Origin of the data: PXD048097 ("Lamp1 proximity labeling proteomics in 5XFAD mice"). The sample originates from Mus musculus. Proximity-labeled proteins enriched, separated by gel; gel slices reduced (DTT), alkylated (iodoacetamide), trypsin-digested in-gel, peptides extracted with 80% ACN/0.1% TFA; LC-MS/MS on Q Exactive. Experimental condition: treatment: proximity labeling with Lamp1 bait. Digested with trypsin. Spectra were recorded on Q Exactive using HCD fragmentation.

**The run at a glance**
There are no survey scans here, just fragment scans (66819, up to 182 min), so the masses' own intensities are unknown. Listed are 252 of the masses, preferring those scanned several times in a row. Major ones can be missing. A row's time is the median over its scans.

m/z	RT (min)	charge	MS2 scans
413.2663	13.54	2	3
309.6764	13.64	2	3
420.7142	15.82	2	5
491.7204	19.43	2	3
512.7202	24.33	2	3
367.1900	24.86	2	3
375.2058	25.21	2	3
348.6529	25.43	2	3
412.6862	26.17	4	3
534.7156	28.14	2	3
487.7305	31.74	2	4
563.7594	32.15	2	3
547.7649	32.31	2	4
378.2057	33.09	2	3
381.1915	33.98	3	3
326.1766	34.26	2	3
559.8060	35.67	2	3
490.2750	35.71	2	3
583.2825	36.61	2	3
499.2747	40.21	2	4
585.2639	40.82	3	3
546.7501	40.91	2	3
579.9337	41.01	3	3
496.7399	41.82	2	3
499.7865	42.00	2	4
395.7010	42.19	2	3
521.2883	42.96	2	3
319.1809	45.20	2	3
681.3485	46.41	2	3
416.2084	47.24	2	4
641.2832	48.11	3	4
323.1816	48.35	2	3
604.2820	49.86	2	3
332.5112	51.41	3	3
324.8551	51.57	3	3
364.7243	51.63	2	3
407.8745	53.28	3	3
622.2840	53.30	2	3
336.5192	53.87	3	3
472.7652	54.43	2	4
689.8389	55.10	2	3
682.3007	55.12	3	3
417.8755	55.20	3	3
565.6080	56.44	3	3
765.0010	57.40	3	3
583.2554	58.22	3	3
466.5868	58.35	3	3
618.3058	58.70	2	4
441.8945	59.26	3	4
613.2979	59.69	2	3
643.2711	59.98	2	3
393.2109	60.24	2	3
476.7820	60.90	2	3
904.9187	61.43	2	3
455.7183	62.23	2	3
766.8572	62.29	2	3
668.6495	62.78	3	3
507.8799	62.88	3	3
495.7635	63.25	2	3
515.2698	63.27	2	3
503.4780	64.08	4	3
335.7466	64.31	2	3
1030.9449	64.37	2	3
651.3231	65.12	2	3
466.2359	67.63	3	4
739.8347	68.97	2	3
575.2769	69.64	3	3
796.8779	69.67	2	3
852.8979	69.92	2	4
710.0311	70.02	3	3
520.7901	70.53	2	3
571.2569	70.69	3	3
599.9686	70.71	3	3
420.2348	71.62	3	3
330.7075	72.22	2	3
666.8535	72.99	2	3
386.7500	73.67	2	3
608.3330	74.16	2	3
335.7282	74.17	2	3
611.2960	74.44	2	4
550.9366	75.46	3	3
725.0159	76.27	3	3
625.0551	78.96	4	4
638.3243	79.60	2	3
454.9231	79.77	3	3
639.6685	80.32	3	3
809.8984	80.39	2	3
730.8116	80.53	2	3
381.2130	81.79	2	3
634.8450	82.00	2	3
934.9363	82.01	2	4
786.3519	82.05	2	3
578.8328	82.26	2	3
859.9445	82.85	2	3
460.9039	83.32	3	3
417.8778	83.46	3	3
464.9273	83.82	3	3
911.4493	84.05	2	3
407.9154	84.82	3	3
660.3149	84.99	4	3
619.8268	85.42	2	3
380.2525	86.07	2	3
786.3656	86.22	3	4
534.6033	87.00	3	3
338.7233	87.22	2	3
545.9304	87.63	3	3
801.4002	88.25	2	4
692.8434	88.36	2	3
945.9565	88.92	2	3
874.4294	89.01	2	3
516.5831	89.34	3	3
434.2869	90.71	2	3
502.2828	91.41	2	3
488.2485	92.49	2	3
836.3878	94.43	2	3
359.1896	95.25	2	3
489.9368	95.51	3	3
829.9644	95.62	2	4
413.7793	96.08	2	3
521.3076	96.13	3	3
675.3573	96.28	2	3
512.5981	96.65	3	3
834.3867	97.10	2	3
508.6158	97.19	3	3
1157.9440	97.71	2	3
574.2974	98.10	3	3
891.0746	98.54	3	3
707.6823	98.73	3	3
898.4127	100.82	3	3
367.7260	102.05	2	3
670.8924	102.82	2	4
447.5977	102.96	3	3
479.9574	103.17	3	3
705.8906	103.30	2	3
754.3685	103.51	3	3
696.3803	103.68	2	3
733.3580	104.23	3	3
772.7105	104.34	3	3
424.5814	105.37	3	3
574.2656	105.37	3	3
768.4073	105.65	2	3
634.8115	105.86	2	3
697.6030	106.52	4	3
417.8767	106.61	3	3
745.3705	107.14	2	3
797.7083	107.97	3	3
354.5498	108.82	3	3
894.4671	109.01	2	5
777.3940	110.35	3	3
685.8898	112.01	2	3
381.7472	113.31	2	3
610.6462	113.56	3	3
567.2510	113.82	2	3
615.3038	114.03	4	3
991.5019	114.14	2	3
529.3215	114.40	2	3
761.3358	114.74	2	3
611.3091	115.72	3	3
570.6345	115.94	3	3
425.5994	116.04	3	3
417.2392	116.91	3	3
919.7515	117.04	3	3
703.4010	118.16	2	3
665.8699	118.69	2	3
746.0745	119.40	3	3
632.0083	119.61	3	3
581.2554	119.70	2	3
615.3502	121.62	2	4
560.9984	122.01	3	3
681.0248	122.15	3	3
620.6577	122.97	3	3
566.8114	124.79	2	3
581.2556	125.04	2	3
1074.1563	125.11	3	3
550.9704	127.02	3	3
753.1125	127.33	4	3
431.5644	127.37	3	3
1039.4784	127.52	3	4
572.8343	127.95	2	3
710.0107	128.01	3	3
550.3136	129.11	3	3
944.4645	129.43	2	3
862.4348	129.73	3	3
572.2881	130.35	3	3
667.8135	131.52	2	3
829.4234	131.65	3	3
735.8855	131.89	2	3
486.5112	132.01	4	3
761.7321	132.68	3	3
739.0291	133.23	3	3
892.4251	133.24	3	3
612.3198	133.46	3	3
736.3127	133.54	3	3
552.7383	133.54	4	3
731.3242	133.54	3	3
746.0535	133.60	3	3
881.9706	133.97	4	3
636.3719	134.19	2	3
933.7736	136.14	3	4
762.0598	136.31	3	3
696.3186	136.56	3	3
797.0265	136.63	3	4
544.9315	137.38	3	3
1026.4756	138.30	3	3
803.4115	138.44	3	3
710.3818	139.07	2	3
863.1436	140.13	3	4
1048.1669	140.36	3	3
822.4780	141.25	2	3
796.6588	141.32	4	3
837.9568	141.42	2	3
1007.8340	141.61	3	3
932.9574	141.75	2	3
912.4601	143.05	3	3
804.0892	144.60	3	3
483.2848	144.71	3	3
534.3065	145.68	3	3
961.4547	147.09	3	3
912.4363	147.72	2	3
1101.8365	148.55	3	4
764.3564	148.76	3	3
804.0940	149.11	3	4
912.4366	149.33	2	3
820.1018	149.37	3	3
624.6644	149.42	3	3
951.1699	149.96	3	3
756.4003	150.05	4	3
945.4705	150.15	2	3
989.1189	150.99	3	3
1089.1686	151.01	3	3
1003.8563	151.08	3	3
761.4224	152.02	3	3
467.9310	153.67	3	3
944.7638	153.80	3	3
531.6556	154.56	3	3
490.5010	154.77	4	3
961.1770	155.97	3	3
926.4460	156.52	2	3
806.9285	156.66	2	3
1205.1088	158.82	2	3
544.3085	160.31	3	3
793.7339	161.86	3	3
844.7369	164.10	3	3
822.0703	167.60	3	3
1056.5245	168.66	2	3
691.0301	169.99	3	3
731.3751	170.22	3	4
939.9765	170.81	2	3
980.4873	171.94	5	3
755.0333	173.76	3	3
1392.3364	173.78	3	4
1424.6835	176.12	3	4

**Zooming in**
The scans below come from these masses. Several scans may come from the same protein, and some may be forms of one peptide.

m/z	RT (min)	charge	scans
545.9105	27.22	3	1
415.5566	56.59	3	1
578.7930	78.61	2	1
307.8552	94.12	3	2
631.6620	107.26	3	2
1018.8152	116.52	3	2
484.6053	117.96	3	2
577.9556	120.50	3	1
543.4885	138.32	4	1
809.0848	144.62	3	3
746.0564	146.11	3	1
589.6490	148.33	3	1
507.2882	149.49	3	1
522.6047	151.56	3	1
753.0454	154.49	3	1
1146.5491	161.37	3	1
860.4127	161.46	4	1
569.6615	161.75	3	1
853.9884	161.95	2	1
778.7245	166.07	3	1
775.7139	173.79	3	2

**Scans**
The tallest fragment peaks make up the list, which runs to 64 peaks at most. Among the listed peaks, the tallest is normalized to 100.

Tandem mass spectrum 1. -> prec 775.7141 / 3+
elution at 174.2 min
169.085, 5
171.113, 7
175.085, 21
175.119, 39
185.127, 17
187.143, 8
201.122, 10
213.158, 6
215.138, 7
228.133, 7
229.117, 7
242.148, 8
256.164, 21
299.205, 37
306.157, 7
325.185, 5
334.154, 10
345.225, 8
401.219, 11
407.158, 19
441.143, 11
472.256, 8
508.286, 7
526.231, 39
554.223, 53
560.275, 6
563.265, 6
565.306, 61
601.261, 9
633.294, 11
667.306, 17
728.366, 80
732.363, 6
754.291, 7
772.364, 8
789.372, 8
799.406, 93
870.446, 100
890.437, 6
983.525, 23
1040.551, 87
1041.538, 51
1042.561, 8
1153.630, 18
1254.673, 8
Best candidate: LAAC(+47.98)FLDSMATLGLAAYGYGIR [high]
Source protein: Glycogen phosphorylase, brain form (Pygb, Q8CI94) (or a close relative)
Peak labels: int. LG (171.113) | y1 (175.119) | b2 (185.127) | int. TL-CO (187.143) | int. LD-CO (201.122) | int. TL (215.138) | int. LD (229.117) | int. GLA (242.148) | b3 (256.164) | y3 (345.225) | b4 (407.158) | int. AAC(+47.98)F (441.143) | y4 (508.286) | a5 (526.231) | b5 (554.223) | y5 (565.306) | b6 (667.306) | y6 (728.366) | y7 (799.406) | y8 (870.446) | y9 (983.525) | y10 (1040.551) | y11 (1153.630) | y12 (1254.673)

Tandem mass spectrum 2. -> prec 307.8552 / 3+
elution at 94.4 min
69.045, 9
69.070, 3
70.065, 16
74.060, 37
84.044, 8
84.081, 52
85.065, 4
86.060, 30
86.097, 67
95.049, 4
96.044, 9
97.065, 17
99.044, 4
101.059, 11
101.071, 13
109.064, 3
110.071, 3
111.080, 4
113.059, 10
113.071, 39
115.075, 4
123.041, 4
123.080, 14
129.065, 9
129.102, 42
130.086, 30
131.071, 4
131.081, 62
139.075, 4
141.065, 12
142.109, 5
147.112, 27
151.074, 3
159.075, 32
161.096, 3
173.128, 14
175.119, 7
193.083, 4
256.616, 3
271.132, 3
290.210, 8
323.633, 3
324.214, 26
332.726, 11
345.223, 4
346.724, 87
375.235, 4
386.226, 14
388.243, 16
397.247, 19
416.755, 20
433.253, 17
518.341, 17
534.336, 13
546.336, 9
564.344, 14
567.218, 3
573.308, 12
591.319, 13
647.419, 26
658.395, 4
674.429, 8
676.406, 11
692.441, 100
Best candidate: unknown

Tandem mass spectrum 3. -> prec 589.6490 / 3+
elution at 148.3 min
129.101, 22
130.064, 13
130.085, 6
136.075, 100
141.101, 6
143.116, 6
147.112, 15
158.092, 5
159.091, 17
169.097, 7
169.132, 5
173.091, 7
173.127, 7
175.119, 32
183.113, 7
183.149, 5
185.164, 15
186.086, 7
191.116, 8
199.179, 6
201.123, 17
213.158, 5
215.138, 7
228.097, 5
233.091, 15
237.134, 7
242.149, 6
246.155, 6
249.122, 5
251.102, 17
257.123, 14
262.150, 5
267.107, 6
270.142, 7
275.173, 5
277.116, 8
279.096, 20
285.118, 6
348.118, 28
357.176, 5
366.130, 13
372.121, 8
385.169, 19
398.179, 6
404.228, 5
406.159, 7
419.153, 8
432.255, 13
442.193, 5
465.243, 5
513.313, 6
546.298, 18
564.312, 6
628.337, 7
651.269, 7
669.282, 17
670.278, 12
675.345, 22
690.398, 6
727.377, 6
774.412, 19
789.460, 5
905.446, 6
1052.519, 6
Best candidate: unassigned

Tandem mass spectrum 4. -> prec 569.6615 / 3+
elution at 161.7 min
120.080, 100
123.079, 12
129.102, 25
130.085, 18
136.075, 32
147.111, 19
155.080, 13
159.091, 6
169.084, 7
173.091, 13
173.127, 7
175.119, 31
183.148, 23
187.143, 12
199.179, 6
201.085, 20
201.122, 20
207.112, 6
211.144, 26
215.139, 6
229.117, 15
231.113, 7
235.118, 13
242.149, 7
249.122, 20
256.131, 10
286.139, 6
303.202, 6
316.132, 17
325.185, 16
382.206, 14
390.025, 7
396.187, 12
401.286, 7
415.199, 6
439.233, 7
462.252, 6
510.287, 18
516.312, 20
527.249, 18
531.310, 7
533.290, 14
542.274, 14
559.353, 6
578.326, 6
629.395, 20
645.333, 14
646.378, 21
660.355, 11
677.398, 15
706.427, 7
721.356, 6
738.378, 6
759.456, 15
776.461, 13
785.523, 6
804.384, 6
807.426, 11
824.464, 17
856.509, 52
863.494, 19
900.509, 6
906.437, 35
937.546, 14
Best candidate: EGGLGPLNIPLLADVTK [high]
Source protein: Peroxiredoxin-2 (Prdx2, Q61171)
Peak labels: y1-H2O (129.102) | y1-NH3 (130.085) | y1 (147.111) | b5-H2O (396.187) | y4 (462.252) | y5 (533.290) | y6 (646.378) | b8-NH3 (721.356) | b8 (738.378) | y7 (759.456) | y8 (856.509)

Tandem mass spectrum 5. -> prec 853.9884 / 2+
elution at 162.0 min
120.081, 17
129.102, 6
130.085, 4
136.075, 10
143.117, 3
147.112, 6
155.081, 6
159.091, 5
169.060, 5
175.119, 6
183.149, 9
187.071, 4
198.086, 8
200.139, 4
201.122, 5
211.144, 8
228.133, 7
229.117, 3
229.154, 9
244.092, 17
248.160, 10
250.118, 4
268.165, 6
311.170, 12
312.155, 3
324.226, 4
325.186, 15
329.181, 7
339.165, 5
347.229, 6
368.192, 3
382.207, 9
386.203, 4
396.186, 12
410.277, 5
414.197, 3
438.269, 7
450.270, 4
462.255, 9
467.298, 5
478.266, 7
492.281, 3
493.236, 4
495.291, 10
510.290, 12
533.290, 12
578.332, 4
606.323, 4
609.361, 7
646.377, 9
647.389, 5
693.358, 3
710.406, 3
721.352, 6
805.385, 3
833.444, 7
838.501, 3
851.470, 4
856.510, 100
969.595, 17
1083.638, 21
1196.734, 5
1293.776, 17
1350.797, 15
Same neutral mass as scan 4, at another charge and at about the same time. Shared peaks include scan 4's y1, y4, y5, y6 and y8.
Best candidate: EGGLGPLNIPLLADVTK [very high]
Source protein: Peroxiredoxin-2 (Prdx2, Q61171)
Peak labels: y1-H2O (129.102) | y1-NH3 (130.085) | y1 (147.112) | int. GP (155.081) | b2-H2O (169.060) | int. PL-CO (183.149) | b2 (187.071) | int. LN-CO (200.139) | int. VT (201.122) | int. PL (211.144) | int. LN (228.133) | b3 (244.092) | y2 (248.160) | int. LGP (268.165) | int. IPL (324.226) | int. PLN (325.186) | b4-H2O (339.165) | y3 (347.229) | int. GPLN (382.207) | a5 (386.203) | b5-H2O (396.186) | b5 (414.197) | int. PLNI (438.269) | y4 (462.255) | b6-H2O (493.236) | int. PLLAD (510.290) | y5 (533.290) | b7-H2O (606.323) | int. PLLADV (609.361) | y6 (646.377) | y12++ (647.389) | b8-NH3 (721.352) | b9-H2O (833.444) | y8-H2O (838.501) | y8 (856.510) | y9 (969.595) | y10 (1083.638) | y11 (1196.734) | y12 (1293.776) | y13 (1350.797)

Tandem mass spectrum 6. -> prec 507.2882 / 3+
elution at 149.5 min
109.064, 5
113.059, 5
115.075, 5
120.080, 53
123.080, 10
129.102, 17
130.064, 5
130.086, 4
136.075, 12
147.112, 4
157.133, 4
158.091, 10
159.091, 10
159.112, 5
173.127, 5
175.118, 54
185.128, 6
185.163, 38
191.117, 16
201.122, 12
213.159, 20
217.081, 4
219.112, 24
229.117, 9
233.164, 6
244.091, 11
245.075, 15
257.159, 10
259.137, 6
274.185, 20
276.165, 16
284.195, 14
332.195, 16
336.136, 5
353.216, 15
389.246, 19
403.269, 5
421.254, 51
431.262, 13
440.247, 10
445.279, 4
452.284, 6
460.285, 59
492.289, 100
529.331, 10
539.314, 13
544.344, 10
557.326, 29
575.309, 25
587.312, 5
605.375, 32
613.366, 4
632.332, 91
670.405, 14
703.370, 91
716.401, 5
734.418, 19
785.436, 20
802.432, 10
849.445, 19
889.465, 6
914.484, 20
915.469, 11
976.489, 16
Best candidate: VLAFLSSVAGDALTR [very high]
Source protein: Stalled ribosome sensor GCN1 (Gcn1, E9PVA8)
Peak labels: imm(F) (120.080) | int. LA-CO (157.133) | y1-NH3 (158.091) | int. LS-CO (173.127) | y1 (175.118) | int. LA (185.128) | a2 (185.163) | int. AF-CO (191.117) | int. LS (201.122) | b2 (213.159) | int. AF (219.112) | int. AGD (244.091) | y2-NH3 (259.137) | y2 (276.165) | b3 (284.195) | int. LAF (332.195) | y3 (389.246) | a4 (403.269) | b4 (431.262) | int. LAFL (445.279) | y4 (460.285) | b5 (544.344) | y5 (575.309) | b6-H2O (613.366) | y6 (632.332) | y7 (703.370) | y8 (802.432) | y9 (889.465) | y10 (976.489)
Probably co-isolated: KVESLLDELAFVR/3 at m/z 506.96, with y2 (274.185) | y3 (421.254) | y4 (492.289) | b5 (557.326) | y5 (605.375) | b6 (670.405) | y6 (734.418) | b7 (785.436) | y7 (849.445)

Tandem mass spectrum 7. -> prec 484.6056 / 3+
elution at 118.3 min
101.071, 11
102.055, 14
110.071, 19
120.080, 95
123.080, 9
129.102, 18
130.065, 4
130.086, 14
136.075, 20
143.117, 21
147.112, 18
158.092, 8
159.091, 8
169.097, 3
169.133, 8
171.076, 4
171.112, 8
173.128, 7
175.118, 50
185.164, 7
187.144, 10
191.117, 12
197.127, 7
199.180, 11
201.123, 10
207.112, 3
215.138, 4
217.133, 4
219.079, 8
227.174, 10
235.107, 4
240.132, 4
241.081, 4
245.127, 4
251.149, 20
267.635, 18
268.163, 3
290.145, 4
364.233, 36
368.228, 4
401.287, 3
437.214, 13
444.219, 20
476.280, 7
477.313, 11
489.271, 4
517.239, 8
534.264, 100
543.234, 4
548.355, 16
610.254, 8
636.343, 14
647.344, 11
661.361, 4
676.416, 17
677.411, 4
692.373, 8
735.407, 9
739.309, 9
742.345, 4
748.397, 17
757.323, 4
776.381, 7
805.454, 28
Best candidate: LHLIAQELPFDR [very high]
Source protein: Exocyst complex component 5 (Exoc5, Q3TPX4)
Peak labels: imm(Q) (101.071) | imm(E) (102.055) | imm(H) (110.071) | imm(F) (120.080) | y1-NH3 (158.092) | y1 (175.118) | int. LI-CO (199.180) | int. PF-CO (217.133) | int. LI (227.174) | int. PF (245.127) | b2 (251.149) | y4++ (267.635) | y2 (290.145) | b3 (364.233) | y3 (437.214) | y7-NH3++ (444.219) | b4 (477.313) | y4-NH3 (517.239) | y4 (534.264) | b5 (548.355) | y5 (647.344) | b6 (676.416) | y6 (776.381) | b7 (805.454)

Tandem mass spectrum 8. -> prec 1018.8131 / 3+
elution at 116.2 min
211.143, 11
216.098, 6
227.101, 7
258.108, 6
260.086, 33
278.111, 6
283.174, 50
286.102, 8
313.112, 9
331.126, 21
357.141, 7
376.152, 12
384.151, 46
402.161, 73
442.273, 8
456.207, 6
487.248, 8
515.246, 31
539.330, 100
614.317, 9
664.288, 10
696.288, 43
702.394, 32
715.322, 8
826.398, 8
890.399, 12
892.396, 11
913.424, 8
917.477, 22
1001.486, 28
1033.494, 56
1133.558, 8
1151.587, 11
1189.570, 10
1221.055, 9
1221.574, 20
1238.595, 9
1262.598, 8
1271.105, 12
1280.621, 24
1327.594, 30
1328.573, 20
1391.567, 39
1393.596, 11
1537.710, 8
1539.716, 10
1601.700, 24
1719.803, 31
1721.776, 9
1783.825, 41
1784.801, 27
Best candidate: SGDAAIVEM(+15.99)VPGKPM(+15.99)C(+57.02)VESFSQYPPLGR [very high]
Source protein: Elongation factor 1-alpha 2 (Eef1a2, P62631)
Peak labels: int. PL (211.143) | int. SQ (216.098) | int. DAA (258.108) | b3 (260.086) | int. PGK (283.174) | b4-H2O (313.112) | b4 (331.126) | int. VEM(+15.99) (376.152) | b5-H2O (384.151) | b5 (402.161) | y4 (442.273) | a6 (487.248) | b6 (515.246) | y5 (539.330) | b7 (614.317) | y6 (702.394) | b9-CH4SO (826.398) | b9 (890.399) | y15++ (892.396) | y8 (917.477) | y18++ (1033.494) | y10-H2O (1133.558) | y10 (1151.587) | y21++ (1221.055) | y11-H2O (1262.598) | y11 (1280.621) | y13 (1539.716) | y15-CH4SO (1719.803) | y15 (1783.825)

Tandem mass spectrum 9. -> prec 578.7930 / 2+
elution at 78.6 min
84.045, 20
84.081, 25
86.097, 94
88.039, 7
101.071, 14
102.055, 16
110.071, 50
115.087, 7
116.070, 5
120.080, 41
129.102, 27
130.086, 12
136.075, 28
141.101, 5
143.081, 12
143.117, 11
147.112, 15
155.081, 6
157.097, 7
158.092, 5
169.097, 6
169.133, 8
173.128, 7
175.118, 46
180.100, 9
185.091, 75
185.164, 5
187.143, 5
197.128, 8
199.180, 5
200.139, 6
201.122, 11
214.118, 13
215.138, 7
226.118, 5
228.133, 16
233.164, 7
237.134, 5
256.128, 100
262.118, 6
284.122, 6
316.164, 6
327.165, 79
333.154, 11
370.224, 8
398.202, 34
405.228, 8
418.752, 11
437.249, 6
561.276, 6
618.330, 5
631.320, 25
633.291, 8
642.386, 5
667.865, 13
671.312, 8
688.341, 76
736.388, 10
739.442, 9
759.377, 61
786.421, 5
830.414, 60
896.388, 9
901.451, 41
Best candidate: (+42.01)-AAAAAAGPEMVR [very high]
Source protein: Mitogen-activated protein kinase 1 (Mapk1, P63085)
Peak labels: imm(E-H2O) (84.045) | imm(E) (102.055) | int. AA-CO (115.087) | int. AA (143.081) | int. GP (155.081) | a2 (157.097) | y1-NH3 (158.092) | y1 (175.118) | b2 (185.091) | int. AAA (214.118) | int. AGP (226.118) | a3 (228.133) | b3 (256.128) | int. GPE (284.122) | b4 (327.165) | b5 (398.202) | y3 (405.228) | y5 (631.320) | y6-NH3 (671.312) | y6 (688.341) | y7 (759.377) | y8 (830.414) | y9 (901.451)

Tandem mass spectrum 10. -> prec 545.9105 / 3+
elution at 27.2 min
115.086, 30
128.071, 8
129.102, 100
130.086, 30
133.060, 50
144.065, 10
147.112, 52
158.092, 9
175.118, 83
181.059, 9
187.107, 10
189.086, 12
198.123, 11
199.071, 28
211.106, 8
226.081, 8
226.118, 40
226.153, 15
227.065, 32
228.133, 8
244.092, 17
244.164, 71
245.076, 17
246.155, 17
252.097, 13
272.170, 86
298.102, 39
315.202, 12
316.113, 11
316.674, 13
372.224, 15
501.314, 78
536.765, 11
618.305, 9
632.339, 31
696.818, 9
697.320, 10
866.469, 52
Best candidate: DQDQQHDHPYGAPK [high]
Source protein: Huntingtin-associated protein 1 (Hap1, O35668)
Peak labels: y1-H2O (129.102) | y1-NH3 (130.086) | y1 (147.112) | b2-H2O (226.081) | int. GAP (226.118) | y2-H2O (226.153) | b2-NH3 (227.065) | b2 (244.092) | y2 (244.164) | y3 (315.202) | y6++ (316.674) | y4 (372.224) | y6 (632.339) | y12++ (696.818) | y12++ 13C (697.320)

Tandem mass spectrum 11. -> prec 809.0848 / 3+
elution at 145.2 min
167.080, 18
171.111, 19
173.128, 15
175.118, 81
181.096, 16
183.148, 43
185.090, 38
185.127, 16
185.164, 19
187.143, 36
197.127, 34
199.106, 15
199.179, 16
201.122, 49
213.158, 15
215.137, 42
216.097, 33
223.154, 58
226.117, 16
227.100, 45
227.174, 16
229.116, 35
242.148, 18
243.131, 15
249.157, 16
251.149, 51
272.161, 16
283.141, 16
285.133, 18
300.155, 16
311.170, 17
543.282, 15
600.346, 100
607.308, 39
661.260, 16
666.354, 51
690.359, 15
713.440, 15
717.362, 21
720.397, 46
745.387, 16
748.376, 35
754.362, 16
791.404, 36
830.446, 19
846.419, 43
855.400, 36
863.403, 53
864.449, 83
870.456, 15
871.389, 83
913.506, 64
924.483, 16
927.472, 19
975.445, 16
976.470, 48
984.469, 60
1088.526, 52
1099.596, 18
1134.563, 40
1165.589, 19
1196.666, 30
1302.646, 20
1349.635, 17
Best candidate: FHDSSSPLLTSGPSVAELPWAVK [high]
Source protein: Epidermal growth factor receptor substrate 15 (Eps15, P42567)
Peak labels: b2 (285.133) | y5 (600.346) | b6 (661.260) | y6 (713.440) | b8 (871.389) | y8 (913.506) | b9 (984.469) | y10 (1099.596) | y11 (1196.666)

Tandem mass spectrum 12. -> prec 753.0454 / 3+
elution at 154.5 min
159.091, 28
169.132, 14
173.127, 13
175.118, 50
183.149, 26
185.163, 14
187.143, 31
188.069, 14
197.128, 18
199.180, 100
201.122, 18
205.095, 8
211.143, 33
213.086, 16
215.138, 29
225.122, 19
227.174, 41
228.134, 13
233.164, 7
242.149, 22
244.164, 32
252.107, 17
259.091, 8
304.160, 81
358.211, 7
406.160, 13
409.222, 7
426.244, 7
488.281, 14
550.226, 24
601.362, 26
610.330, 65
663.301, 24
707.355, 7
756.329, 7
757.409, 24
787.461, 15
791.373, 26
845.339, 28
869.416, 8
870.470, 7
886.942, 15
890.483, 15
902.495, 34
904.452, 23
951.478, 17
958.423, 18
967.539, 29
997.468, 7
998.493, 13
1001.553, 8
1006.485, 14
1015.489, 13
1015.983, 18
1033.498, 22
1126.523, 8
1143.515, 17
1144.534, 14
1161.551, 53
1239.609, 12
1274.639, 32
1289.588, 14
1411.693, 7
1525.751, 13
Best candidate: LLEEFVN(+0.98)HIQELQIMDER [high]
Source protein: Exocyst complex component 5 (Exoc5, Q3TPX4)
Peak labels: y1 (175.118) | a2 (199.180) | b2 (227.174) | y2 (304.160) | int. EEF (406.160) | y4 (550.226) | y6 (791.373) | y7 (904.452) | y8-H2O (1015.489) | y16++ (1015.983) | y8 (1033.498) | y9-NH3 (1144.534) | y9 (1161.551) | y10 (1274.639) | y11 (1411.693)

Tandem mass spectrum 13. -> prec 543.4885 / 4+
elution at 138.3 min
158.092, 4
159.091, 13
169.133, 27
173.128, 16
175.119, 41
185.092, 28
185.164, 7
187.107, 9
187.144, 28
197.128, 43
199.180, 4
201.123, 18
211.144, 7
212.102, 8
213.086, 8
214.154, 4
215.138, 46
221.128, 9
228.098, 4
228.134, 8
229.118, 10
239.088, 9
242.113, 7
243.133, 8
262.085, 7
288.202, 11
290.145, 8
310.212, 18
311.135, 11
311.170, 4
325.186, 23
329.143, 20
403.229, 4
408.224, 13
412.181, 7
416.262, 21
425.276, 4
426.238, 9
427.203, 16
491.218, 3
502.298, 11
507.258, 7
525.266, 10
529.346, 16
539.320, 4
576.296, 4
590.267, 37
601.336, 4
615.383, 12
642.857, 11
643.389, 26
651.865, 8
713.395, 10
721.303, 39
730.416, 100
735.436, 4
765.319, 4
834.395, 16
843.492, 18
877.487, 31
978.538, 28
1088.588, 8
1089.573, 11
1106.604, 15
Best candidate: DPDC(+57.02)FKDVVNM(+15.99)LMYHDR [very high]
Source protein: Glycogen phosphorylase, brain form (Pygb, Q8CI94)
Peak labels: y1-NH3 (158.092) | y1 (175.119) | a2 (185.092) | b2 (213.086) | y2 (290.145) | y3 (427.203) | y7++ (491.218) | y4 (590.267) | y5 (721.303) | y6 (834.395)
Probably co-isolated: ITIPVQTFSNLQIR/3 at m/z 543.98, with b2 (215.138) | y2 (288.202) | y3 (416.262) | b4 (425.276) | y4 (529.346) | y5 (643.389) | y6 (730.416) | y7 (877.487) | y8 (978.538)

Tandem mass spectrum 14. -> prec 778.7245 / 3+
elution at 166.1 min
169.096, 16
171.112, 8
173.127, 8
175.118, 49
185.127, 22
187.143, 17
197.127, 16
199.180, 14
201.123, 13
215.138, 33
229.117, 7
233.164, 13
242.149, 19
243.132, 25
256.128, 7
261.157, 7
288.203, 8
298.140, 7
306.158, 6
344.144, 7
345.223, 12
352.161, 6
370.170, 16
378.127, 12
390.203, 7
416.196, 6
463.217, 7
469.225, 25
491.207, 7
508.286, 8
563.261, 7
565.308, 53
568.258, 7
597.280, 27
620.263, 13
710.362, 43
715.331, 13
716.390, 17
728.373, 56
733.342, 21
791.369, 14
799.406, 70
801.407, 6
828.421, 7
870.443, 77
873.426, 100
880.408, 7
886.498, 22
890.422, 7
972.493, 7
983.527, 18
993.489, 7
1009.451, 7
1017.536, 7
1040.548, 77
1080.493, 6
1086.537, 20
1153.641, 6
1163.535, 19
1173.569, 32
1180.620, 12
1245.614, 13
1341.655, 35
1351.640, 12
Relative to scan 1, this peptide measures about 9.03 Da heavier. The peaks in common include that scan's y4, y5, y6, y7, y8, y9, y10 and y11. Shifted by that mass: scan 1's b4 to 416.196, b5 to 563.261.
Best candidate: LAAC(+57.02)FLDSMATLGLAAYGYGIR [very high]
Source protein: Glycogen phosphorylase, brain form (Pygb, Q8CI94) (or a close relative)
Peak labels: int. LG (171.112) | y1 (175.118) | b2 (185.127) | int. TL-CO (187.143) | int. TL-H2O (197.127) | int. LD-CO (201.123) | int. TL (215.138) | int. LD (229.117) | int. FL-CO (233.164) | int. GLA (242.149) | int. FL (261.157) | y2 (288.203) | y3 (345.223) | b4 (416.196) | int. FLDS (463.217) | y4 (508.286) | b5 (563.261) | y5 (565.308) | y6 (728.373) | b7 (791.369) | y7 (799.406) | y8 (870.443) | y9 (983.527) | b9 (1009.451) | y10 (1040.548) | b10 (1080.493) | y11 (1153.641) | b11-H2O (1163.535) | b13 (1351.640)

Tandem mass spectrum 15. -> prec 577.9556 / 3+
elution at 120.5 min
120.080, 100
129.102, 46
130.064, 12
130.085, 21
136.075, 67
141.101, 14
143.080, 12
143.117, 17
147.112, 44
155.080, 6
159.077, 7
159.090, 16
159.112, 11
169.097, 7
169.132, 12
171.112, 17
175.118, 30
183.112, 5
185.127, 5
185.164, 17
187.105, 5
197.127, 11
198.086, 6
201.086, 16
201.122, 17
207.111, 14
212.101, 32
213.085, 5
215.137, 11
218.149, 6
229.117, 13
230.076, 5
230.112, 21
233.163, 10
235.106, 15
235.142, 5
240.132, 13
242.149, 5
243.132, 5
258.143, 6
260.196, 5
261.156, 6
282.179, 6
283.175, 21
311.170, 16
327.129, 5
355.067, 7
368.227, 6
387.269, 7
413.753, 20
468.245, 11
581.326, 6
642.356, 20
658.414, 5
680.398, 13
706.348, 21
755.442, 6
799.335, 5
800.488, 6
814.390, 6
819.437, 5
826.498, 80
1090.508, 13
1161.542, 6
Best candidate: IGSAELAFEHAAWMAK [high]
Source protein: Trafficking protein particle complex subunit 11 (Trappc11, B2RXC1)
Peak labels: imm(F) (120.080) | y1-H2O (129.102) | y1-NH3 (130.085) | a2 (143.117) | y1 (147.112) | imm(W) (159.090) | b2 (171.112) | y2-NH3 (201.122) | y2 (218.149) | b3-H2O (240.132) | b3 (258.143) | b4-H2O (311.170) | y7 (814.390) | y9 (1090.508) | y10 (1161.542)

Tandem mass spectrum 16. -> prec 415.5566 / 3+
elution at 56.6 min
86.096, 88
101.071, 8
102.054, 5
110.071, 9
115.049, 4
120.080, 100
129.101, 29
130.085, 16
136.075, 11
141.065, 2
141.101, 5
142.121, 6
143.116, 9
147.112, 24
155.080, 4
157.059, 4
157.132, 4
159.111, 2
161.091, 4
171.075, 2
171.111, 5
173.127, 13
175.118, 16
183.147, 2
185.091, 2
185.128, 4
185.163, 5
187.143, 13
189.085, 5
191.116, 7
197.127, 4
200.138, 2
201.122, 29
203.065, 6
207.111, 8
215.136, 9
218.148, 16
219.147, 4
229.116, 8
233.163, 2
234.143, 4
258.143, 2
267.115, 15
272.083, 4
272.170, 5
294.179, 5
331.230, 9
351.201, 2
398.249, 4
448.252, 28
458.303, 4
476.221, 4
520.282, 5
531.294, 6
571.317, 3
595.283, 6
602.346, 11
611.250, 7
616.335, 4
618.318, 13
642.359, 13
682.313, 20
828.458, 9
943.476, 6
Best candidate: not identified

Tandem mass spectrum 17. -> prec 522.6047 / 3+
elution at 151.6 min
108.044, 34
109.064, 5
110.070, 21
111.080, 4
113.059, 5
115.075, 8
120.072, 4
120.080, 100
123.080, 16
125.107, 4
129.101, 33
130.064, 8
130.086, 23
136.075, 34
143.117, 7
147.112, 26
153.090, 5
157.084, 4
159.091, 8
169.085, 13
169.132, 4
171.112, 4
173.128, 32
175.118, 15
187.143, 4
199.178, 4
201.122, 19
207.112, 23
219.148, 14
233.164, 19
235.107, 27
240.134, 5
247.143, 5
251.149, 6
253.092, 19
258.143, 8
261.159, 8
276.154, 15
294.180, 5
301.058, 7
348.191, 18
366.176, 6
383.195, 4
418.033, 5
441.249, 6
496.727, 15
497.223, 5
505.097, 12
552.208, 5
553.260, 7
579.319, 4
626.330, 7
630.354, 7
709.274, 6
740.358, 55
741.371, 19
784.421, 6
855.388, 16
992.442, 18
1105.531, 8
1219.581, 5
Best candidate: LSFLLHDPSDFFK [very high]
Source protein: Transmembrane protein 130 (Tmem130, Q6NXM3)
Peak labels: imm(H) (110.070) | imm(F) (120.080) | y1-H2O (129.101) | y1-NH3 (130.086) | y1 (147.112) | a2 (173.128) | b2 (201.122) | int. SF-CO (207.112) | int. FL-CO (233.164) | int. SF (235.107) | int. LH (251.149) | int. HD (253.092) | int. FL (261.159) | y2 (294.180) | b3 (348.191) | int. LHD (366.176) | y3 (441.249) | y8++ (496.727) | y9++ (553.260) | y6 (740.358) | y7 (855.388) | y8 (992.442) | y9 (1105.531)

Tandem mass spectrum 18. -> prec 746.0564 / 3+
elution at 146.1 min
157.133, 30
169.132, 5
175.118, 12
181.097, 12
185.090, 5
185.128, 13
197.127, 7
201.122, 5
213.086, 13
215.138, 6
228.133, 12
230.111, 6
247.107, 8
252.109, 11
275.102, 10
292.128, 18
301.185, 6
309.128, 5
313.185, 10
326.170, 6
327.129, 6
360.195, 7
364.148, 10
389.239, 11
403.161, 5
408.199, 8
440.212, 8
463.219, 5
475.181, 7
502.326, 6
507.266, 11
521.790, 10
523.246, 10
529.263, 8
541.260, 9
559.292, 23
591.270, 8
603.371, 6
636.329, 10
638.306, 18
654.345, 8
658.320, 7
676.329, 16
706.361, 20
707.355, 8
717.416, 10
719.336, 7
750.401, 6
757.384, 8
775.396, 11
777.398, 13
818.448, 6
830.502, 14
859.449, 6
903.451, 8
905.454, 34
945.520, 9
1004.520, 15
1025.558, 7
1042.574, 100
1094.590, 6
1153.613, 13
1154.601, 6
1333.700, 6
Best candidate: AIQTDFVQYQPDLNTILEK [very high]
Source protein: Syntaphilin (Snph, Q80U23)
Peak labels: a2 (157.133) | int. PD-CO (185.090) | b2 (185.128) | int. TI-H2O (197.127) | int. PD (213.086) | int. TI (215.138) | int. VQ (228.133) | int. QT (230.111) | int. QY (292.128) | b3 (313.185) | int. PDL (326.170) | int. TDF (364.148) | y3 (389.239) | int. PDLN (440.212) | int. TDFV (463.219) | y4 (502.326) | y9++ (521.790) | b5 (529.263) | int. PDLNT (541.260) | y5 (603.371) | int. PDLNTI (654.345) | b6-H2O (658.320) | b6 (676.329) | y6 (717.416) | b7-H2O (757.384) | b7 (775.396) | y7 (830.502) | b8 (903.451) | y8 (945.520) | y9-NH3 (1025.558) | y9 (1042.574) | y10-NH3 (1153.613) | y11 (1333.700)

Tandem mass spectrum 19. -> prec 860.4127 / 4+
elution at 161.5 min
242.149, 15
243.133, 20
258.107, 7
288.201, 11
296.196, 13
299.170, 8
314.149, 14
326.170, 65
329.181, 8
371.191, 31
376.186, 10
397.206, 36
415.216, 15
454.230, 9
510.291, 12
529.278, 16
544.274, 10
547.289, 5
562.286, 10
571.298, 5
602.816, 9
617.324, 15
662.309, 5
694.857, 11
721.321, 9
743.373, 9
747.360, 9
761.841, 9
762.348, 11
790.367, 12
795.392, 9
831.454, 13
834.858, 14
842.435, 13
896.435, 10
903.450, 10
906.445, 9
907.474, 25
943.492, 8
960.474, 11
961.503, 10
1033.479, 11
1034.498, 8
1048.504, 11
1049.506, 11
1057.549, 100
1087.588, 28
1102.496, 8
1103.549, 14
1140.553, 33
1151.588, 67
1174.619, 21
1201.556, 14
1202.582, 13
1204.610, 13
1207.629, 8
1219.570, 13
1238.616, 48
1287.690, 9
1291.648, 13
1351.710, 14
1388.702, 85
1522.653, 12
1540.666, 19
Best candidate: SSM(+15.99)PAGSVTHYGYSVPLDALPSFPETLAEELR picked at isotope +1 [moderate]; alternatively SSMPAGSVTH(+15.99)YGYSVPLDALPSFPETLAEELR picked at isotope +1 [very low]
Localization is not certain.
Source protein: Huntingtin-associated protein 1 (Hap1, O35668)
Peak labels (best match): b3-CH4SO (258.107) | y2 (288.201) | int. PLD (326.170) | int. PLDA (397.206) | int. ETLA (415.216) | int. PLDAL (510.291) | y9++ (529.278) | y10++ (602.816) | y5 (617.324) | y12++ (694.857) | b15-H2O++ (761.841) | b15-H2O++ 13C (762.348) | y7 (831.454) | y9 (1057.549) | y10 (1204.610) | y11 (1291.648) | y12 (1388.702) | b15-H2O (1522.653) | b15 (1540.666)

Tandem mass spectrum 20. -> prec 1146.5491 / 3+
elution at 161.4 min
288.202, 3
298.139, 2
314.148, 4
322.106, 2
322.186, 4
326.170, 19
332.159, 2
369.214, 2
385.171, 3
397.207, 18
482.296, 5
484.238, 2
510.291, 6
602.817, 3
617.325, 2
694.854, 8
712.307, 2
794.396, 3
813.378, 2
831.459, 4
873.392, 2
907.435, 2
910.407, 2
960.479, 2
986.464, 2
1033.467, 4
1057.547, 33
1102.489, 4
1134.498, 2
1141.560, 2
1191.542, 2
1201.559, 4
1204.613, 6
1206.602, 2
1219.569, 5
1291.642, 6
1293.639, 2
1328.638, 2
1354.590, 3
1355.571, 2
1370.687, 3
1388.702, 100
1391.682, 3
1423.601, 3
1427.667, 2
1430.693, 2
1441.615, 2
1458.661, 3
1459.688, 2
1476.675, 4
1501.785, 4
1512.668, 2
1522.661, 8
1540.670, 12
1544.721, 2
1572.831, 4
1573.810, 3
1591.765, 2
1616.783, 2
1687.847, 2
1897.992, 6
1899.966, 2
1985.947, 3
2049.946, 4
Best candidate: SSM(+15.99)PAGSVTHYGYSVPLDALPSFPETLAEELR [high]
Source protein: Huntingtin-associated protein 1 (Hap1, O35668)
Peak labels: y2 (288.202) | int. PSF-H2O (314.148) | b3 (322.106) | int. PLD (326.170) | int. PSF (332.159) | int. ALPS (369.214) | int. PLDA (397.207) | int. PLDAL (510.291) | y10++ (602.817) | y5 (617.325) | y12++ (694.854) | b14-H2O++ (712.307) | y7 (831.459) | y9 (1057.547) | b11 (1134.498) | y10 (1204.613) | y11 (1291.642) | y23-H2O++ (1293.639) | b13 (1354.590) | y12-H2O (1370.687) | y12 (1388.702) | b14-H2O (1423.601) | b14 (1441.615) | b15-CH4SO (1476.675) | y13 (1501.785) | a15 (1512.668) | b15-H2O (1522.661) | b15 (1540.670) | y14 (1572.831) | y15 (1687.847) | y17 (1897.992) | b20-CH4SO (1985.947) | b20 (2049.946)

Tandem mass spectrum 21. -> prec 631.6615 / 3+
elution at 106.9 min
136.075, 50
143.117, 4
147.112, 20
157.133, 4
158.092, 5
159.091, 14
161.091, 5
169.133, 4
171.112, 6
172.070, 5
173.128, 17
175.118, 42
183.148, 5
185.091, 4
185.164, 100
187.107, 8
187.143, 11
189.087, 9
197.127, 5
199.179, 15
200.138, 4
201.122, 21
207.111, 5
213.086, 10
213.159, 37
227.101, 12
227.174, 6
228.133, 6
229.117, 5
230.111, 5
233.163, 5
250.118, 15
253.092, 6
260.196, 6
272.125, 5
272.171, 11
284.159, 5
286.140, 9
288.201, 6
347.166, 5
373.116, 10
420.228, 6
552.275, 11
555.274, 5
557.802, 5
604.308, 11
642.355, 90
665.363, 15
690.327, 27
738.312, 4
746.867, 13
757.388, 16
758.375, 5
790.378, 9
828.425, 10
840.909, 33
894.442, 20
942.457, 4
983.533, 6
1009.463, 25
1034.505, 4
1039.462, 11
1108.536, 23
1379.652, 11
Best candidate: LVTSIGDVVN(+0.98)HDPVVGDR [very high]
Source protein: Glycogen phosphorylase, brain form (Pygb, Q8CI94)
Peak labels: int. IG-CO (143.117) | y1-NH3 (158.092) | int. TS-CO (161.091) | int. PV-CO (169.133) | int. IG (171.112) | int. VT-CO (173.128) | y1 (175.118) | int. DP-CO (185.091) | a2 (185.164) | int. TS (189.087) | int. PV (197.127) | int. VT (201.122) | int. DP (213.086) | b2 (213.159) | int. N(+0.98)H (253.092) | int. GDV (272.125) | int. IGD (286.140) | y3 (347.166) | y11++ (604.308) | y6 (642.355) | y13++ (690.327) | y14++ (746.867) | y7 (757.388) | y15++ (790.378) | y16++ (840.909) | y8 (894.442) | y9 (1009.463) | y10 (1108.536) | y13 (1379.652)

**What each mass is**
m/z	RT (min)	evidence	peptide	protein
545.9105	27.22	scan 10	DQDQQHDHPYGAPK	Hap1
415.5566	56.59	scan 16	unknown	-
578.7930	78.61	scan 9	(+42.01)-AAAAAAGPEMVR	Mapk1
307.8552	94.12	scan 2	unknown	-
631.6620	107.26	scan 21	LVTSIGDVVN(+0.98)HDPVVGDR	Pygb
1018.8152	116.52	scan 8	SGDAAIVEM(+15.99)VPGKPM(+15.99)C(+57.02)VESFSQYPPLGR	Eef1a2
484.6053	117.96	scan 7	LHLIAQELPFDR	Exoc5
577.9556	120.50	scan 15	IGSAELAFEHAAWMAK	Trappc11
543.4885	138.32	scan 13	DPDC(+57.02)FKDVVNM(+15.99)LMYHDR	Pygb
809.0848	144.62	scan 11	FHDSSSPLLTSGPSVAELPWAVK	Eps15
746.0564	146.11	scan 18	AIQTDFVQYQPDLNTILEK	Snph
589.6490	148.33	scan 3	unknown	-
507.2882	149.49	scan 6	VLAFLSSVAGDALTR	Gcn1
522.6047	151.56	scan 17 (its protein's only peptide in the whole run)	LSFLLHDPSDFFK	Tmem130 (rests on one peptide)
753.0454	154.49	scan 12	LLEEFVN(+0.98)HIQELQIMDER	Exoc5
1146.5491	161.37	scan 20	SSM(+15.99)PAGSVTHYGYSVPLDALPSFPETLAEELR	Hap1
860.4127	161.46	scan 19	SSM(+15.99)PAGSVTHYGYSVPLDALPSFPETLAEELR picked at isotope +1 (site uncertain)	Hap1
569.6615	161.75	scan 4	EGGLGPLNIPLLADVTK	Prdx2
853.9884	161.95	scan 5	EGGLGPLNIPLLADVTK	Prdx2
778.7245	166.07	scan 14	LAAC(+57.02)FLDSMATLGLAAYGYGIR	Pygb (or a close relative)
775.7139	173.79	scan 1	LAAC(+47.98)FLDSMATLGLAAYGYGIR	Pygb (or a close relative)

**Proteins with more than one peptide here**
- Scans 1, 13, 14 and 21: 3 peptides of Glycogen phosphorylase, brain form (Pygb, Q8CI94). These scans cover residues 140-161, 623-640 and 755-771 of its 843 residues. 1 of the peptides could also come from a close relative.
- Scans 7 and 12: 2 peptides of Exocyst complex component 5 (Exoc5, Q3TPX4). These scans cover residues 42-59 and 166-177 of its 708 residues.
- Scans 10, 19 and 20: 2 peptides of Huntingtin-associated protein 1 (Hap1, O35668). These scans cover residues 240-253 and 403-434 of its 628 residues.